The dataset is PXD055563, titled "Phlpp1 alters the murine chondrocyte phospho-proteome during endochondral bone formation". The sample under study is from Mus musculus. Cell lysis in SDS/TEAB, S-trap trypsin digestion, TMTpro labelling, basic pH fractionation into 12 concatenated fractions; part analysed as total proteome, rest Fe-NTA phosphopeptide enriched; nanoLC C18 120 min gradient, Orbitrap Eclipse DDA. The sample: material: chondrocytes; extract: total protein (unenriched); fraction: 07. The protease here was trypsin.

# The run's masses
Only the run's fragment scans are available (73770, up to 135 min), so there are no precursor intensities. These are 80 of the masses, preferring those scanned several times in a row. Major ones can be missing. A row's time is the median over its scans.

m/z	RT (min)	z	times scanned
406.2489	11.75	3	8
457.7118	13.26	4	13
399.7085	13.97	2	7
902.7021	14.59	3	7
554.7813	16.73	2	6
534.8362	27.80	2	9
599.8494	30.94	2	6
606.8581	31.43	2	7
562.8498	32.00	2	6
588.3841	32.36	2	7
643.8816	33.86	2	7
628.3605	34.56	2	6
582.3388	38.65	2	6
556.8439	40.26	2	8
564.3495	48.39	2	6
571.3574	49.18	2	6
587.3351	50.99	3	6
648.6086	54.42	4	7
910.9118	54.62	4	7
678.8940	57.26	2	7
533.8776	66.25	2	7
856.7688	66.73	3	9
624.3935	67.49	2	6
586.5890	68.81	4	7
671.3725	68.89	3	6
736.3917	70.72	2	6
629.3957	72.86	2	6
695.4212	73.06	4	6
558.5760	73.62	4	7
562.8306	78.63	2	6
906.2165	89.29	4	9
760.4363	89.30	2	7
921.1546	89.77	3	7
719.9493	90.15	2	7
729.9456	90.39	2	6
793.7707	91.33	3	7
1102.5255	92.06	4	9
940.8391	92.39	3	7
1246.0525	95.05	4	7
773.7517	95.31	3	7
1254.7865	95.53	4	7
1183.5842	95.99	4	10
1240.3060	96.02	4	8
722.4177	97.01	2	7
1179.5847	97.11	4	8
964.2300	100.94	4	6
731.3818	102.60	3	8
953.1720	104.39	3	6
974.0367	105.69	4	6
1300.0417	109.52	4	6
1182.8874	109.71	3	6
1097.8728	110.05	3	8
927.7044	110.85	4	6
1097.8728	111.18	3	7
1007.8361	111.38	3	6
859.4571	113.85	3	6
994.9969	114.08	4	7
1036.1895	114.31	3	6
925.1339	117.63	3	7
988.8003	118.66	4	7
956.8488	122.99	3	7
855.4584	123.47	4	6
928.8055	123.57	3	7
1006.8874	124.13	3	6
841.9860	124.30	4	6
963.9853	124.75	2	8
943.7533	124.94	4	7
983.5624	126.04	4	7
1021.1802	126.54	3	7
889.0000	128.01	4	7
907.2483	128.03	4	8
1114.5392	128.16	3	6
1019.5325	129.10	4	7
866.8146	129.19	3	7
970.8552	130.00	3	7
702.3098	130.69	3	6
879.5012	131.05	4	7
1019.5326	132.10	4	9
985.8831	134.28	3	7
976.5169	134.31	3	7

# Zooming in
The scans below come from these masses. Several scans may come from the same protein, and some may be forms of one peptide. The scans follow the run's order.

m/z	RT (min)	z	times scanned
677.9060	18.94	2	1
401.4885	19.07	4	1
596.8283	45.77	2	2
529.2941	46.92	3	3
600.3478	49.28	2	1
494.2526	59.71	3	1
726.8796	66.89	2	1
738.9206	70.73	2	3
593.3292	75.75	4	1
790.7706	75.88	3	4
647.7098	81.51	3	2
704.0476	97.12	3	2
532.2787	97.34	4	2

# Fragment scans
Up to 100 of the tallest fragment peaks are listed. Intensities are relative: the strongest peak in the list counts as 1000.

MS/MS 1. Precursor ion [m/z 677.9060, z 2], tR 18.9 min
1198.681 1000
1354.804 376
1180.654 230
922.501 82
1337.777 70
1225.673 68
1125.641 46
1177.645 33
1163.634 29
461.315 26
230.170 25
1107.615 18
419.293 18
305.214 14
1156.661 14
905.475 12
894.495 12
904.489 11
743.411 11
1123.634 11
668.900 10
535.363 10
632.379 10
Peak identities: 894.50: y6 | 461.32: b1 +[+304.2071]-R | 632.38: b3 +GN | 904.49: b6 +QSG | 743.41: b4-NH3 | 668.90: parent-H2O++ | 1354.80: parent | 305.21: tag ion
Call: [+304.2071]-RGNQSGK[+304.2071]
Posterior probability: 0.90

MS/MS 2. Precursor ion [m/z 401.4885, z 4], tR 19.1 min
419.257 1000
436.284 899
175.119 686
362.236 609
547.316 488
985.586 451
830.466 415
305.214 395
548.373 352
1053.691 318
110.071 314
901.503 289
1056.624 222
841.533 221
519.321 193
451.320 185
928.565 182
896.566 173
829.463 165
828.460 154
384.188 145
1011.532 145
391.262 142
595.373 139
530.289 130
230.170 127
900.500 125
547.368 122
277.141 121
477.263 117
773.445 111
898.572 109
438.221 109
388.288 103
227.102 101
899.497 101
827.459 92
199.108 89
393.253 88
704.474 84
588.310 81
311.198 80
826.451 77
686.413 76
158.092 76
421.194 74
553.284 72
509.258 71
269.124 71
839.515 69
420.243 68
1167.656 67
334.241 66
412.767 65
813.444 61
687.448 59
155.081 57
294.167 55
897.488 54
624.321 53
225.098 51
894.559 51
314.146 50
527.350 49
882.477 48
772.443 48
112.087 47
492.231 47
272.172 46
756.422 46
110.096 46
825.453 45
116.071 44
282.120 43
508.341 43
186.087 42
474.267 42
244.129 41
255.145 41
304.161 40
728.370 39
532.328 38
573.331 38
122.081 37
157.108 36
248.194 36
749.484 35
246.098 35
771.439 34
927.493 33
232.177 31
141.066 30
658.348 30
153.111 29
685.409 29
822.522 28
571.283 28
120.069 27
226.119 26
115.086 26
Peak identities: 451.32: y1 +K[+304.2071] | 548.37: y2 +P | 704.47: y3 +R | 841.53: y4 +H | 928.57: y5 +S | 985.59: y6 +G | 1056.62: y7 +A | 362.24: b1 +[+304.2071]-G | 419.26: b2 +G | 547.32: b3 +Q | 687.45: y3-NH3 | 1167.66: y8-NH3 | 530.29: b3-NH3 | 658.35: b5-NH3 | 334.24: a1 | 391.26: a2 | 519.32: a3 | 282.12: int(GSH) | 314.15: int(GQAG) | 438.22: int(GSHR) | 110.07: imm(H) | 112.09: imm(R-NH3) | 305.21: tag ion
Call: [+304.2071]-GGQAGSHRPK[+304.2071]
Posterior probability: 0.99

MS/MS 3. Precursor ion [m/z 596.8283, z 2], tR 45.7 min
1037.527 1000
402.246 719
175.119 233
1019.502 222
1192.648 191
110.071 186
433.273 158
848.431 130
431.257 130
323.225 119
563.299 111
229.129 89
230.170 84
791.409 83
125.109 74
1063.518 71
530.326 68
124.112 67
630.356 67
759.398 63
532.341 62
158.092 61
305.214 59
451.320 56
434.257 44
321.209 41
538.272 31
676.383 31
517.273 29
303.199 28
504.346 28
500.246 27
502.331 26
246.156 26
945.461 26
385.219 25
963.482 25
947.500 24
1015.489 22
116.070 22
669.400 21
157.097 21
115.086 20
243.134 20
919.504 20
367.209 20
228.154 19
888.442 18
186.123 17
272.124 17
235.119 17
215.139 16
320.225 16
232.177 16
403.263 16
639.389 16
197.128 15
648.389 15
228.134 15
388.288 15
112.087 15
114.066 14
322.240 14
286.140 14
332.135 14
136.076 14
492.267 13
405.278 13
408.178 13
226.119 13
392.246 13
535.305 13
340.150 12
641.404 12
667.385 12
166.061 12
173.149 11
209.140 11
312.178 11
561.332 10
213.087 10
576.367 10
Peak identities: 175.12: y1 +R | 246.16: y2 +A | 402.25: y4 +GV | 517.27: y5 +D | 630.36: y6 +I | 759.40: y7 +E | 434.26: b1 +[+304.2071]-E | 563.30: b2 +E | 676.38: b3 +I | 791.41: b4 +D | 848.43: b5 +G | 947.50: b6 +V | 158.09: y1-NH3 | 229.13: y2-NH3 | 385.22: y4-NH3 | 500.25: y5-NH3 | 535.31: a2 | 648.39: a3 | 919.50: a6 | 1192.65: parent | 228.13: int(GVA) | 272.12: int(DGV) | 286.14: int(IDG) | 112.09: imm(R-NH3) | 305.21: tag ion
Call: [+304.2071]-EEIDGVAR
Posterior probability: 0.99

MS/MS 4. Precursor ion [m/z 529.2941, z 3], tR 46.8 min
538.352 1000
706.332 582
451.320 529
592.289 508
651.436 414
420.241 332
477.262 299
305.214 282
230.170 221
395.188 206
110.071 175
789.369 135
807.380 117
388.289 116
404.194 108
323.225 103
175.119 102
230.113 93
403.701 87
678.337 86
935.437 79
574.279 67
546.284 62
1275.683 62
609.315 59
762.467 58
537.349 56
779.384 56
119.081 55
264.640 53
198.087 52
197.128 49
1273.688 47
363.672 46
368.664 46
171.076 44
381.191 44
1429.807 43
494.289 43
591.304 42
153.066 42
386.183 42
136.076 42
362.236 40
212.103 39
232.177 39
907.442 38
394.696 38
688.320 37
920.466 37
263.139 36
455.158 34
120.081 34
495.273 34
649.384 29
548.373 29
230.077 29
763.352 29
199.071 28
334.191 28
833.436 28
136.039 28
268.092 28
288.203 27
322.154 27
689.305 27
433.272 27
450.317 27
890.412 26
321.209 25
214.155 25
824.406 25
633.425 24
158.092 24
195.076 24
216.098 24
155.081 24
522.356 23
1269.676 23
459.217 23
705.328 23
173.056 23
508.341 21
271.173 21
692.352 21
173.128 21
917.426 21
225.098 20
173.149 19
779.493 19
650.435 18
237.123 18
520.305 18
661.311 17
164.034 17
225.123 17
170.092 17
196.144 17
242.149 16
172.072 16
Peak identities: 451.32: y1 +K[+304.2071] | 538.35: y2 +S | 651.44: y3 +L | 779.49: y4 +Q | 420.24: b1 +[+304.2071]-D | 477.26: b2 +G | 592.29: b3 +N[+0.9840] | 706.33: b4 +N | 807.38: b5 +T | 935.44: b6 +Q | 633.43: y3-H2O | 762.47: y4-NH3 | 574.28: b3-H2O | 688.32: b4-H2O | 689.31: b4-NH3 | 789.37: b5-H2O | 917.43: b6-H2O | 678.34: a4 | 779.38: a5 | 907.44: a6 | 173.06: int(GN[+0.9840]) | 198.09: int(NT-H2O) | 212.10: int(TQ-H2O) | 214.16: int(QL-CO) | 216.10: int(NT) | 230.08: int(N[+0.9840]N) | 230.11: int(TQ) | 242.15: int(QL) | 305.21: tag ion
Call: [+304.2071]-DGN[+0.9840]NTQLSK[+304.2071]
Posterior probability: 0.75
Runners-up: [+304.2071]-DGNN[+0.9840]TQLSK[+304.2071], probability 0.20
Same sequence; the site is what is uncertain.

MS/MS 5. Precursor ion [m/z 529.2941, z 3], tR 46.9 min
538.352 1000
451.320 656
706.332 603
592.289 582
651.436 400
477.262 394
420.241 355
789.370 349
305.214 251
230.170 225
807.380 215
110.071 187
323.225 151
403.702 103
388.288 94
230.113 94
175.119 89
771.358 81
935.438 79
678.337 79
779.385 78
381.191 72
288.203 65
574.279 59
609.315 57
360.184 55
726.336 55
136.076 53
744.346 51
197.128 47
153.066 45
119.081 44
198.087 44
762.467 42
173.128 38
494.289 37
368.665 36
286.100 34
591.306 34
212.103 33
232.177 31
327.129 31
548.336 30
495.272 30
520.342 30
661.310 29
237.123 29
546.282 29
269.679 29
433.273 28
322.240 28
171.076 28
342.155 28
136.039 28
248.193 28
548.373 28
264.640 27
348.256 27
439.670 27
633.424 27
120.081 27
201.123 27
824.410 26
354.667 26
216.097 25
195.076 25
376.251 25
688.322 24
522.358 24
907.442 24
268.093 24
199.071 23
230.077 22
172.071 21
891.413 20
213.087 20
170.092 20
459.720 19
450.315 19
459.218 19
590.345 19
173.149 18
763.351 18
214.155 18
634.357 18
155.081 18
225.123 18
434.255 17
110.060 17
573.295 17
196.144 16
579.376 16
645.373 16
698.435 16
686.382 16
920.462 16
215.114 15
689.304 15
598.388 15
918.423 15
Peak identities: 451.32: y1 +K[+304.2071] | 538.35: y2 +S | 269.68: y2++ | 651.44: y3 +L | 420.24: b1 +[+304.2071]-D | 477.26: b2 +G | 592.29: b3 +N[+0.9840] | 706.33: b4 +N | 807.38: b5 +T | 935.44: b6 +Q | 520.34: y2-H2O | 633.42: y3-H2O | 762.47: y4-NH3 | 574.28: b3-H2O | 688.32: b4-H2O | 689.30: b4-NH3 | 789.37: b5-H2O | 678.34: a4 | 779.39: a5 | 907.44: a6 | 173.13: int(LS-CO) | 198.09: int(NT-H2O) | 201.12: int(LS) | 212.10: int(TQ-H2O) | 216.10: int(NT) | 230.08: int(N[+0.9840]N) | 230.11: int(TQ) | 305.21: tag ion
Call: [+304.2071]-DGN[+0.9840]NTQLSK[+304.2071]
Posterior probability: 0.55
Runners-up: [+304.2071]-DGNN[+0.9840]TQLSK[+304.2071], probability 0.40
Same sequence; the site is what is uncertain.

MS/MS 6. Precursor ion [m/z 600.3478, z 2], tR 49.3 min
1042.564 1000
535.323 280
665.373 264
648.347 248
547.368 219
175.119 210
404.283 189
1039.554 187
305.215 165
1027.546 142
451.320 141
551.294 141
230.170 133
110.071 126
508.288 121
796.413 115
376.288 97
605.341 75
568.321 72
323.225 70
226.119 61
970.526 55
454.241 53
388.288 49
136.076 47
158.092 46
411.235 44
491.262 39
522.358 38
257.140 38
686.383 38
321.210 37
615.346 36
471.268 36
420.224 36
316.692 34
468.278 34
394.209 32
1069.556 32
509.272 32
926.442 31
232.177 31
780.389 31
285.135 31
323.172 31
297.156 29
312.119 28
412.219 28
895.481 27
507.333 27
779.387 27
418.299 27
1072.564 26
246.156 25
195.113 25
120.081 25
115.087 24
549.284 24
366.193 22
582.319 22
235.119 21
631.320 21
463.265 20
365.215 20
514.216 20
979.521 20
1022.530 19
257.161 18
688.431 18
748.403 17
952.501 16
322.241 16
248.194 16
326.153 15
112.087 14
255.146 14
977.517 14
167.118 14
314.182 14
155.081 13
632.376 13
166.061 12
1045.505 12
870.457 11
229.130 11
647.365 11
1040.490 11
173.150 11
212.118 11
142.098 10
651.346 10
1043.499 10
Peak identities: 175.12: y1 +R | 246.16: y2 +A | 471.27: y4 +PQ | 568.32: y5 +P | 665.37: y6 +P | 796.41: y7 +M | 404.28: b1 +[+304.2071]-V | 535.32: b2 +M | 632.38: b3 +P | 158.09: y1-NH3 | 229.13: y2-NH3 | 454.24: y4-NH3 | 551.29: y5-NH3 | 648.35: y6-NH3 | 779.39: y7-NH3 | 376.29: a1 | 507.33: a2 | 297.16: int(PQA) | 323.17: int(PPQ) | 326.15: int(MPP) | 394.21: int(PPQA) | 420.22: int(PPPQ) | 491.26: int(PPPQA) | 112.09: imm(R-NH3) | 305.22: tag ion
Call: [+304.2071]-VMPPPQAR
Posterior probability: 0.99

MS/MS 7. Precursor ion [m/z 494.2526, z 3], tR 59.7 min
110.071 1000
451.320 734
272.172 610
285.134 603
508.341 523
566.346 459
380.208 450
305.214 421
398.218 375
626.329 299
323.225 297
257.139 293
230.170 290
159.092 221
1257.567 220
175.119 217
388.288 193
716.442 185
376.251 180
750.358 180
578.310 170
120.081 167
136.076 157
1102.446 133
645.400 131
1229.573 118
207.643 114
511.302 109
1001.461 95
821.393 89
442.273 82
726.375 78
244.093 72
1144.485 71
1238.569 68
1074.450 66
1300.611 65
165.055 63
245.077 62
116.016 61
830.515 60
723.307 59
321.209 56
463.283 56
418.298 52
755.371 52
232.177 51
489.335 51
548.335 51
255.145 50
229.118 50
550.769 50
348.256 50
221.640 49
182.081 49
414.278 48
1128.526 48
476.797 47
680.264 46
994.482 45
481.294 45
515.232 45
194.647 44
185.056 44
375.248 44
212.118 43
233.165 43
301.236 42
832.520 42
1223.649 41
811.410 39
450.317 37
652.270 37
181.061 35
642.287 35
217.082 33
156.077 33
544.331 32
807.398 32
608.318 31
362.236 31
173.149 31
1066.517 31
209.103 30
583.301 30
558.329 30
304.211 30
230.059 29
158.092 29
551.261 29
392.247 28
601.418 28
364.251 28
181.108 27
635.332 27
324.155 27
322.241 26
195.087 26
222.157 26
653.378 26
Peak identities: 451.32: y1 +K[+304.2071] | 566.35: y2 +D | 726.38: y3 +C[+57.0215] | 285.13: b2 +HF | 398.22: b3 +I | 511.30: b4 +L | 626.33: b5 +D | 755.37: b6 +E | 548.34: y2-H2O | 380.21: b3-H2O | 608.32: b5-H2O | 257.14: a2 | 110.07: imm(H) | 120.08: imm(F) | 305.21: tag ion
Call: HFILDEC[+57.0215]DK[+304.2071]
Posterior probability: 0.99

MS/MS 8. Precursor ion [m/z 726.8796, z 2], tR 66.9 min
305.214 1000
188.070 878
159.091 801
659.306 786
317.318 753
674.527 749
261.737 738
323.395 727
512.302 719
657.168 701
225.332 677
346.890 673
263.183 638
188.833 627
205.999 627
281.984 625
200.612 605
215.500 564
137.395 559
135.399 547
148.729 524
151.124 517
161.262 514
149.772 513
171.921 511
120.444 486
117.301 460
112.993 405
Peak identities: none made
Call: not identified

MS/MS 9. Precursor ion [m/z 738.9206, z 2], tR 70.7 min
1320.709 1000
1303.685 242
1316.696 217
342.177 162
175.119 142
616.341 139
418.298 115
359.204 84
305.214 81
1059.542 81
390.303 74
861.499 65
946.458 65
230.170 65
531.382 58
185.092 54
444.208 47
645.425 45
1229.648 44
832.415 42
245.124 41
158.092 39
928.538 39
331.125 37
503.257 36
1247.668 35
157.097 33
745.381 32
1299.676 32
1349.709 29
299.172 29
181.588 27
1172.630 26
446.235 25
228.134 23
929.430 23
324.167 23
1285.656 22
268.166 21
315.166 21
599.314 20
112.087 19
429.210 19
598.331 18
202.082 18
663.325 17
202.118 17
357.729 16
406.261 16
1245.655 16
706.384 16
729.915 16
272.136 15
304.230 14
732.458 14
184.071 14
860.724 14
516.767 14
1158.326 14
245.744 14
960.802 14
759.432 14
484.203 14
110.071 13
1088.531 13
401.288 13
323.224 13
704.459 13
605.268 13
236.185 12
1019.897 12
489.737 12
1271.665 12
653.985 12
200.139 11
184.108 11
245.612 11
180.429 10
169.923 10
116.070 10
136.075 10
Peak identities: 175.12: y1 +R | 359.20: y3 +PS | 446.24: y4 +S | 503.26: y5 +G | 616.34: y6 +L | 745.38: y7 +E | 832.42: y8 +S | 946.46: y9 +N | 1059.54: y10 +I | 418.30: b1 +[+304.2071]-L | 531.38: b2 +I | 645.43: b3 +N | 732.46: b4 +S | 861.50: b5 +E | 158.09: y1-NH3 | 245.12: y2-NH3 | 342.18: y3-NH3 | 429.21: y4-NH3 | 598.33: y6-H2O | 599.31: y6-NH3 | 929.43: y9-NH3 | 390.30: a1 | 704.46: a4 | 729.92: parent-H2O++ | 315.17: int(INS) | 331.13: int(NSE) | 444.21: int(INSE) | 112.09: imm(R-NH3) | 305.21: tag ion
Call: [+304.2071]-LINSELGSPSR
Posterior probability: 0.99

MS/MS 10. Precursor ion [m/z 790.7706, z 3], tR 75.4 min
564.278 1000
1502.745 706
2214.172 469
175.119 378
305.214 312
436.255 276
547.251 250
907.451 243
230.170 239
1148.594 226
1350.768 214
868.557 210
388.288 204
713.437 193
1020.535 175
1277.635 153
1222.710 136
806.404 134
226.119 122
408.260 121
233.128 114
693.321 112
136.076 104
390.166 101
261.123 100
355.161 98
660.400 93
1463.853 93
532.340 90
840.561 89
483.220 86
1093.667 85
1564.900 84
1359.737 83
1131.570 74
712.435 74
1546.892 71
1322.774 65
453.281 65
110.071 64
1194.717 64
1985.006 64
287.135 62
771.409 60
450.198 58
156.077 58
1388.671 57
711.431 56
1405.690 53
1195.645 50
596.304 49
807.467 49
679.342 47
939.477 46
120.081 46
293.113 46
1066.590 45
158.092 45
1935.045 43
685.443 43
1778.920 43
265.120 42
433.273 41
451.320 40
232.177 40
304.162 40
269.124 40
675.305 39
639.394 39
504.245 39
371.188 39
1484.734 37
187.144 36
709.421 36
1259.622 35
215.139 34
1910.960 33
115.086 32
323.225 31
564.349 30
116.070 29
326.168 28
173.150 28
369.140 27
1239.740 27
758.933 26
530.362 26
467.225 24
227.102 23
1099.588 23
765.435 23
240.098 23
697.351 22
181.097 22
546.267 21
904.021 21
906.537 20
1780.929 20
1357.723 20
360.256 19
Peak identities: 175.12: y1 +R | 304.16: y2 +E | 467.23: y3 +Y | 564.28: y4 +P | 693.32: y5 +E | 806.40: y6 +L | 907.45: y7 +T | 1020.54: y8 +L | 1148.59: y9 +Q | 1277.64: y10 +E | 1405.69: y11 +Q | 1502.75: y12 +P | 1935.05: y13 +K[+304.2071] | 436.26: b1 +[+304.2071]-M | 868.56: b2 +K[+304.2071] | 1093.67: b4 +PQ | 1222.71: b5 +E | 1350.77: b6 +Q | 1463.85: b7 +L | 1564.90: b8 +T | 904.02: b10++ +LE | 158.09: y1-NH3 | 287.14: y2-NH3 | 450.20: y3-NH3 | 546.27: y4-H2O | 547.25: y4-NH3 | 675.31: y5-H2O | 1131.57: y9-NH3 | 1259.62: y10-H2O | 1388.67: y11-NH3 | 1484.73: y12-H2O | 1546.89: b8-H2O | 408.26: a1 | 840.56: a2 | 1194.72: a5 | 1322.77: a6 | 187.14: int(LT-CO) | 215.14: int(LT) | 226.12: int(PQ) | 227.10: int(EP) | 233.13: int(PY-CO) | 261.12: int(PY) | 265.12: int(YE-CO) | 293.11: int(YE) | 355.16: int(PQE) | 390.17: int(EPY) | 483.22: int(PQEQ) | 530.36: int(K[+304.2071]P) | 596.30: int(PQEQL) | 697.35: int(PQEQLT) | 136.08: imm(Y) | 305.21: tag ion
Call: [+304.2071]-MK[+304.2071]PQEQLTLEPYER
Posterior probability: 0.99

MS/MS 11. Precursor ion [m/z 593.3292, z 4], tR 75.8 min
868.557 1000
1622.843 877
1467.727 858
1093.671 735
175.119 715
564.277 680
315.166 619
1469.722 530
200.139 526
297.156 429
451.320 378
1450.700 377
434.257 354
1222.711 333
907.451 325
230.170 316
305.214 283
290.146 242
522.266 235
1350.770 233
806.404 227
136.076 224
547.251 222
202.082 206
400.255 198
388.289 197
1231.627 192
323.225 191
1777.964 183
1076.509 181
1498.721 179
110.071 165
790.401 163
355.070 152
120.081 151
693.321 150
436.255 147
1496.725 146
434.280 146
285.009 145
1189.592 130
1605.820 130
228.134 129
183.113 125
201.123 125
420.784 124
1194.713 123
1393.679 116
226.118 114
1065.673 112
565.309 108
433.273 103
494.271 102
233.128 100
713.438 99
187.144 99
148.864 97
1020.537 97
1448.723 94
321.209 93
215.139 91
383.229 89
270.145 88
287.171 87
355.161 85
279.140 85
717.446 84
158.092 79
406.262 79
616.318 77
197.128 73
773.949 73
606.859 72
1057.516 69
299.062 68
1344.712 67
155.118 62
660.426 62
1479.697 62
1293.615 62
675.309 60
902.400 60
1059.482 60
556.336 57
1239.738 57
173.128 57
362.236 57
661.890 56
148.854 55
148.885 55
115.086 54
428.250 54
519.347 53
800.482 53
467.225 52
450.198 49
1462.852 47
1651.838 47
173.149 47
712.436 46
The same neutral mass as scan 10, in a different charge state and at about the same time. Shared peaks include that scan's b6, y1, y3, y4, y5, y6, y7 and y8.
Peak identities: 175.12: y1 +R | 467.23: y3 +YE | 564.28: y4 +P | 693.32: y5 +E | 806.40: y6 +L | 907.45: y7 +T | 1020.54: y8 +L | 436.26: b1 +[+304.2071]-M | 868.56: b2 +K[+304.2071] | 1093.67: b4 +PQ | 1222.71: b5 +E | 1350.77: b6 +Q | 158.09: y1-NH3 | 450.20: y3-NH3 | 547.25: y4-NH3 | 675.31: y5-H2O | 773.95: b8-H2O++ | 1065.67: a4 | 1194.71: a5 | 355.16: int(PQE) | 136.08: imm(Y) | 305.21: tag ion
Call: [+304.2071]-MK[+304.2071]PQEQLTLEPYER
Posterior probability: 0.99

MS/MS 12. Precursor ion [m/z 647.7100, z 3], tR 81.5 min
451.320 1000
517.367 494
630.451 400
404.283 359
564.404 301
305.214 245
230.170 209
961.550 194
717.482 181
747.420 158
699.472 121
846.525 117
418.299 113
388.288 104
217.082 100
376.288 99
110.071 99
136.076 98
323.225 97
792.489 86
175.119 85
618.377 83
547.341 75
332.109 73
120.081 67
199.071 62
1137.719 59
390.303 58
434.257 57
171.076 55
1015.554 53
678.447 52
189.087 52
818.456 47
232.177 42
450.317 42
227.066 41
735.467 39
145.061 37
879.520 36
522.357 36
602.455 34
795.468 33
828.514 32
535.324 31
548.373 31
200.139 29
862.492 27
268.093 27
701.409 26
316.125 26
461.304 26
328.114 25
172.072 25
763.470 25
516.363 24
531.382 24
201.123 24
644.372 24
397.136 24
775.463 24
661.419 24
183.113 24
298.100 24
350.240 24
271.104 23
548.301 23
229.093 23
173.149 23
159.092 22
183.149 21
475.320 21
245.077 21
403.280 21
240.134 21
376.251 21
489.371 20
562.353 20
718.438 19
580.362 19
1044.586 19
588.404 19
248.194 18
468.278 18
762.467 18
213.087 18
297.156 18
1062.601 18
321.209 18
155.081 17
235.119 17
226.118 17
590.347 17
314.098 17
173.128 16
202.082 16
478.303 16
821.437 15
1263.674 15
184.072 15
Peak identities: 451.32: y1 +K[+304.2071] | 564.40: y2 +I | 678.45: y3 +N | 735.47: y4 +G | 792.49: y5 +G | 879.52: y6 +S | 548.30: y8++ +DT | 404.28: b1 +[+304.2071]-V | 517.37: b2 +L | 630.45: b3 +L | 717.48: b4 +S | 846.53: b5 +E | 961.55: b6 +D | 1062.60: b7 +T | 1263.67: b10 +SGG | 661.42: y3-NH3 | 718.44: y4-NH3 | 775.46: y5-NH3 | 862.49: y6-NH3 | 699.47: b4-H2O | 828.51: b5-H2O | 1044.59: b7-H2O | 376.29: a1 | 489.37: a2 | 602.46: a3 | 145.06: int(SG) | 171.08: int(TS-H2O) | 172.07: int(GN) | 173.13: int(LS-CO) | 183.11: int(LS-H2O) | 184.07: int(SGG-H2O) | 189.09: int(TS) | 199.07: int(SE-H2O) | 201.12: int(LS) | 202.08: int(SGG) | 217.08: int(SE) | 227.07: int(ED-H2O) | 229.09: int(GGN) | 245.08: int(ED) | 314.10: int(SED-H2O) | 316.13: int(SGGN) | 332.11: int(SED) | 305.21: tag ion
Call: [+304.2071]-VLLSEDTSGGNIK[+304.2071]
Posterior probability: 0.99

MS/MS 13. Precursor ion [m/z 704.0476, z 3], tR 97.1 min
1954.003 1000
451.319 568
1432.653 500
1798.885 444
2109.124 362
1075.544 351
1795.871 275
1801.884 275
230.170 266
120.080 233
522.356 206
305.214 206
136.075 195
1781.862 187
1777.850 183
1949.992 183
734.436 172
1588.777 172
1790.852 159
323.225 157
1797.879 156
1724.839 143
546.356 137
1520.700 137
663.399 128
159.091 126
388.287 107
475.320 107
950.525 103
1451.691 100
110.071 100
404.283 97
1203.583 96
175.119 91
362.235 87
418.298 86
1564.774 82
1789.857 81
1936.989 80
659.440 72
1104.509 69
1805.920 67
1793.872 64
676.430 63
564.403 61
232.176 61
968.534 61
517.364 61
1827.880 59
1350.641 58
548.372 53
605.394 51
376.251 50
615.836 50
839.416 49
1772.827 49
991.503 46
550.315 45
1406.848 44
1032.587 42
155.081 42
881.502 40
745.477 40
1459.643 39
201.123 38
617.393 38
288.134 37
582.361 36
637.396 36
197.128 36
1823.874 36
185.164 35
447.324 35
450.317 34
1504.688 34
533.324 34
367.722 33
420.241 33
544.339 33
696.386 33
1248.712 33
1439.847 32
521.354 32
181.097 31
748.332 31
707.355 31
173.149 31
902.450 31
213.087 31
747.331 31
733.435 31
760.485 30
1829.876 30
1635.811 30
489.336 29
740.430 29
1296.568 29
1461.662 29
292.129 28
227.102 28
Peak identities: 451.32: y1 +K[+304.2071] | 522.36: y2 +A | 902.45: y5 +E[+21.9819]ND | 1104.51: y7 +SD | 1203.58: y8 +V | 1350.64: y9 +F | 1451.69: y10 +T | 1564.77: y11 +I | 1635.81: y12 +A | 362.24: b1 +[+304.2071]-G | 475.32: b2 +L | 546.36: b3 +A | 659.44: b4 +I | 760.49: b5 +T | 1588.78: b12 | 447.32: a2 | 120.08: imm(F) | 305.21: tag ion
Call: [+304.2071]-GLAITFVSDENDAK[+304.2071], carrying a sodium ion in place of a proton (+21.982 Da) at an undetermined site
Posterior probability: 0.90

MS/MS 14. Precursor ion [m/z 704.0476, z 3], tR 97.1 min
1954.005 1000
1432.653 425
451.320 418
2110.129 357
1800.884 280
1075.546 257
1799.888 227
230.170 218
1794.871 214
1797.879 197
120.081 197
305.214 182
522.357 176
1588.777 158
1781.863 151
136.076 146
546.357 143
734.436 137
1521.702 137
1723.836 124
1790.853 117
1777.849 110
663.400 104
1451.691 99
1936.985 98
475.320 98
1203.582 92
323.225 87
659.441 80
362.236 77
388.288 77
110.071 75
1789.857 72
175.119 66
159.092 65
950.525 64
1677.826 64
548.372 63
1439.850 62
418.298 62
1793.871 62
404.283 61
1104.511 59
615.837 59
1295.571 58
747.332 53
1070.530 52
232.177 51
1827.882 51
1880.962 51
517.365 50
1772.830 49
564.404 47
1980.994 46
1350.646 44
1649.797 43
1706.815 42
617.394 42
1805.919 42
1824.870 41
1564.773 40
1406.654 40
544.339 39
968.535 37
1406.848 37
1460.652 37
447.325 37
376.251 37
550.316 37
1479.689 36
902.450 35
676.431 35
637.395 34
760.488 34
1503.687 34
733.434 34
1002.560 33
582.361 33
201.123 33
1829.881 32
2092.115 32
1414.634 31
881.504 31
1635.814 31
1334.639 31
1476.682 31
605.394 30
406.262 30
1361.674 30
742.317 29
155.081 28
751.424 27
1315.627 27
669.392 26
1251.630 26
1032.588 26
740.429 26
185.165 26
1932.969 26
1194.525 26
Same precursor as scan 13 and at about the same time. A modification may sit on another residue here, which would move the fragments between the two sites. The peaks in common include scan 13's y1, y2, y7, y8, y9, y10, y11 and y12.
Peak identities: 451.32: y1 +K[+304.2071] | 522.36: y2 +A | 751.42: y4 +ND | 1104.51: y7 +SD[+21.9819]E | 1203.58: y8 +V | 1350.65: y9 +F | 1451.69: y10 +T | 1564.77: y11 +I | 1635.81: y12 +A | 362.24: b1 +[+304.2071]-G | 475.32: b2 +L | 546.36: b3 +A | 659.44: b4 +I | 760.49: b5 +T | 1588.78: b12 | 447.33: a2 | 2110.13: parent | 120.08: imm(F) | 305.21: tag ion
Call: [+304.2071]-GLAITFVSDENDAK[+304.2071] plus a sodium ion in place of a proton (+21.982 Da), site not determined
Posterior probability: 0.90

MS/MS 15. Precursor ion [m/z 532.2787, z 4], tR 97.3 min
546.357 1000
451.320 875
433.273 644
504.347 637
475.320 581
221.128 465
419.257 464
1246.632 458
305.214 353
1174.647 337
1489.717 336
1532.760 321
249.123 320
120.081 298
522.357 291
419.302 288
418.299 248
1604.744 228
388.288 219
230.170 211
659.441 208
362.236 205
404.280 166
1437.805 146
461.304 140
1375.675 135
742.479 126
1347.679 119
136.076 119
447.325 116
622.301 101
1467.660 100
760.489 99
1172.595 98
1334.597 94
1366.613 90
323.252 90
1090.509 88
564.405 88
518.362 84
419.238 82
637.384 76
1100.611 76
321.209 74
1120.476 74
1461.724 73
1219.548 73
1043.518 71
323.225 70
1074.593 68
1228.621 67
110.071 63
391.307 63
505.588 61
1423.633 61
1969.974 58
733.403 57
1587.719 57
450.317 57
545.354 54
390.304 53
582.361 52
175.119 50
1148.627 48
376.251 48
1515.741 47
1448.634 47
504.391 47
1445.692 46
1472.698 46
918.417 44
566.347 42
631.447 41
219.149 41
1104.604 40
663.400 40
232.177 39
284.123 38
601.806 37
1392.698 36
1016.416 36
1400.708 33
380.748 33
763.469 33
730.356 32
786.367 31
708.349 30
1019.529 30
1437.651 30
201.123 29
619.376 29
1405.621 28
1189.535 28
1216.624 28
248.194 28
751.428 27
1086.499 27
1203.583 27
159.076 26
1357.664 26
Compared with scan 13, the neutral mass is about 15.96 Da heavier. Recurring here: scan 13's b1, b2, b3, b4, b5, y1 and y2. Moved by the same mass: that scan's b12 to 1604.74, y7 to 1120.48, y8 to 1219.55, y9 to 1366.61, y10 to 1467.66.
Peak identities: 451.32: y1 +K[+304.2071] | 522.36: y2 +A | 637.38: y3 +D | 751.43: y4 +N | 1120.48: y7 +SD[+37.9469]E | 1219.55: y8 +V | 1366.61: y9 +F | 1467.66: y10 +T | 362.24: b1 +[+304.2071]-G | 475.32: b2 +L | 546.36: b3 +A | 659.44: b4 +I | 760.49: b5 +T | 1246.63: b9 | 1375.68: b10 +E | 1489.72: b11 +N | 1604.74: b12 +D | 504.35: y2-H2O | 619.38: y3-H2O | 1016.42: y6-NH3 | 742.48: b5-H2O | 1228.62: b9-H2O | 1357.66: b10-H2O | 1472.70: b11-NH3 | 1587.72: b12-NH3 | 447.33: a2 | 518.36: a3 | 631.45: a4 | 1347.68: a10 | 1461.72: a11 | 221.13: int(TF-CO) | 249.12: int(TF) | 120.08: imm(F) | 305.21: tag ion
Call: [+304.2071]-GLAITFVSDENDAK[+304.2071] and a calcium ion in place of two protons (+37.947 Da), position not fixed by the fragments
Posterior probability: 0.90

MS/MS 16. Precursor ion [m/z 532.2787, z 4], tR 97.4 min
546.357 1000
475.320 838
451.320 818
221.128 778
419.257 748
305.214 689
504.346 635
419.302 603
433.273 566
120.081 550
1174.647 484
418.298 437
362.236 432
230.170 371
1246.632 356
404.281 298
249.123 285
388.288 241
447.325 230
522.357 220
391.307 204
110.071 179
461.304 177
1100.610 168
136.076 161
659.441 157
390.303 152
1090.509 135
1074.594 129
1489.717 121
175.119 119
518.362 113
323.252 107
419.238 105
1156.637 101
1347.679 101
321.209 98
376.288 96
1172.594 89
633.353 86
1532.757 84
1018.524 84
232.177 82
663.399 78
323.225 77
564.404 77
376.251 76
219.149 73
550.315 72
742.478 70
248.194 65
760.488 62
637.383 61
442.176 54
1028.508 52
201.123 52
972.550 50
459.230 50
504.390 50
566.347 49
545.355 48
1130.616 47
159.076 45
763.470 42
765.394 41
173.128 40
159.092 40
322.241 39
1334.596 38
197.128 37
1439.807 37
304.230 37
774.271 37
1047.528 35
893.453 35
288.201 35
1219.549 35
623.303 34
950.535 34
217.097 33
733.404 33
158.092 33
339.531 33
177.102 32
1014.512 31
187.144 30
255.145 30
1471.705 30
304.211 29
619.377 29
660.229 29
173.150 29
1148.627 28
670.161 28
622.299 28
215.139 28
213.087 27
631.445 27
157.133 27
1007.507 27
Same precursor as scan 15 and at about the same time. The peaks in common include scan 15's b4, b5, b9, b11, y1, y2, y3 and y8.
Peak identities: 451.32: y1 +K[+304.2071] | 522.36: y2 +A | 637.38: y3 +D | 1219.55: y8 | 362.24: b1 +[+304.2071]-G | 475.32: b2 +L | 546.36: b3 +A | 659.44: b4 +I | 760.49: b5 +T | 1246.63: b9 | 1489.72: b11 +EN | 504.35: y2-H2O | 619.38: y3-H2O | 742.48: b5-H2O | 1471.71: b11-H2O | 447.33: a2 | 518.36: a3 | 631.45: a4 | 120.08: imm(F) | 305.21: tag ion
Call: [+304.2071]-GLAITFVSDENDAK[+304.2071] with a calcium ion in place of two protons (+37.947 Da) (unlocalised)
Posterior probability: 0.90

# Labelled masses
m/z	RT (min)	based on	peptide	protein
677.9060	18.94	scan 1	[+304.2071]-RGNQSGK[+304.2071]	Fbl
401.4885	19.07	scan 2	[+304.2071]-GGQAGSHRPK[+304.2071]	Sco1
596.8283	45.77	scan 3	[+304.2071]-EEIDGVAR	Sco1
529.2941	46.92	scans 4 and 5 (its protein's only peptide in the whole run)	[+304.2071]-DGN[+0.9840]NTQLSK[+304.2071] (site uncertain)	S100a11 (rests on one peptide)
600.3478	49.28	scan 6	[+304.2071]-VMPPPQAR	Ndufv3
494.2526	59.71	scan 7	HFILDEC[+57.0215]DK[+304.2071]	Ddx39b
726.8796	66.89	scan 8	unknown	-
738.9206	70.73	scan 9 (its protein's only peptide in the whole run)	[+304.2071]-LINSELGSPSR	Hgsnat (rests on one peptide)
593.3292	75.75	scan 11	[+304.2071]-MK[+304.2071]PQEQLTLEPYER	Fbl
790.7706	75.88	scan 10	[+304.2071]-MK[+304.2071]PQEQLTLEPYER	Fbl
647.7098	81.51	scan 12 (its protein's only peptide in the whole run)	[+304.2071]-VLLSEDTSGGNIK[+304.2071]	Slc11a2 (or a close relative) (rests on one peptide)
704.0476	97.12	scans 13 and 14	[+304.2071]-GLAITFVSDENDAK[+304.2071] with a sodium ion in place of a proton (+21.982 Da) (unlocalised)	Ddx39b
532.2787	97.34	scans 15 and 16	[+304.2071]-GLAITFVSDENDAK[+304.2071] with a calcium ion in place of two protons (+37.947 Da) (unlocalised)	Ddx39b

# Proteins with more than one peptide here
- Scans 1, 10 and 11: 2 peptides of rRNA 2'-O-methyltransferase fibrillarin (Fbl, P35550). These scans cover residues 84-90 and 297-310 of its 327 residues.
- Scans 2 and 3: 2 peptides of Protein SCO1 homolog, mitochondrial (Sco1, Q5SUC9). These scans cover residues 63-72 and 215-222 of its 284 residues.
- Scans 7, 13, 14, 15 and 16: 2 peptides of Spliceosome RNA helicase Ddx39b (Ddx39b, Q9Z1N5). These scans cover residues 192-200 and 385-398 of its 428 residues.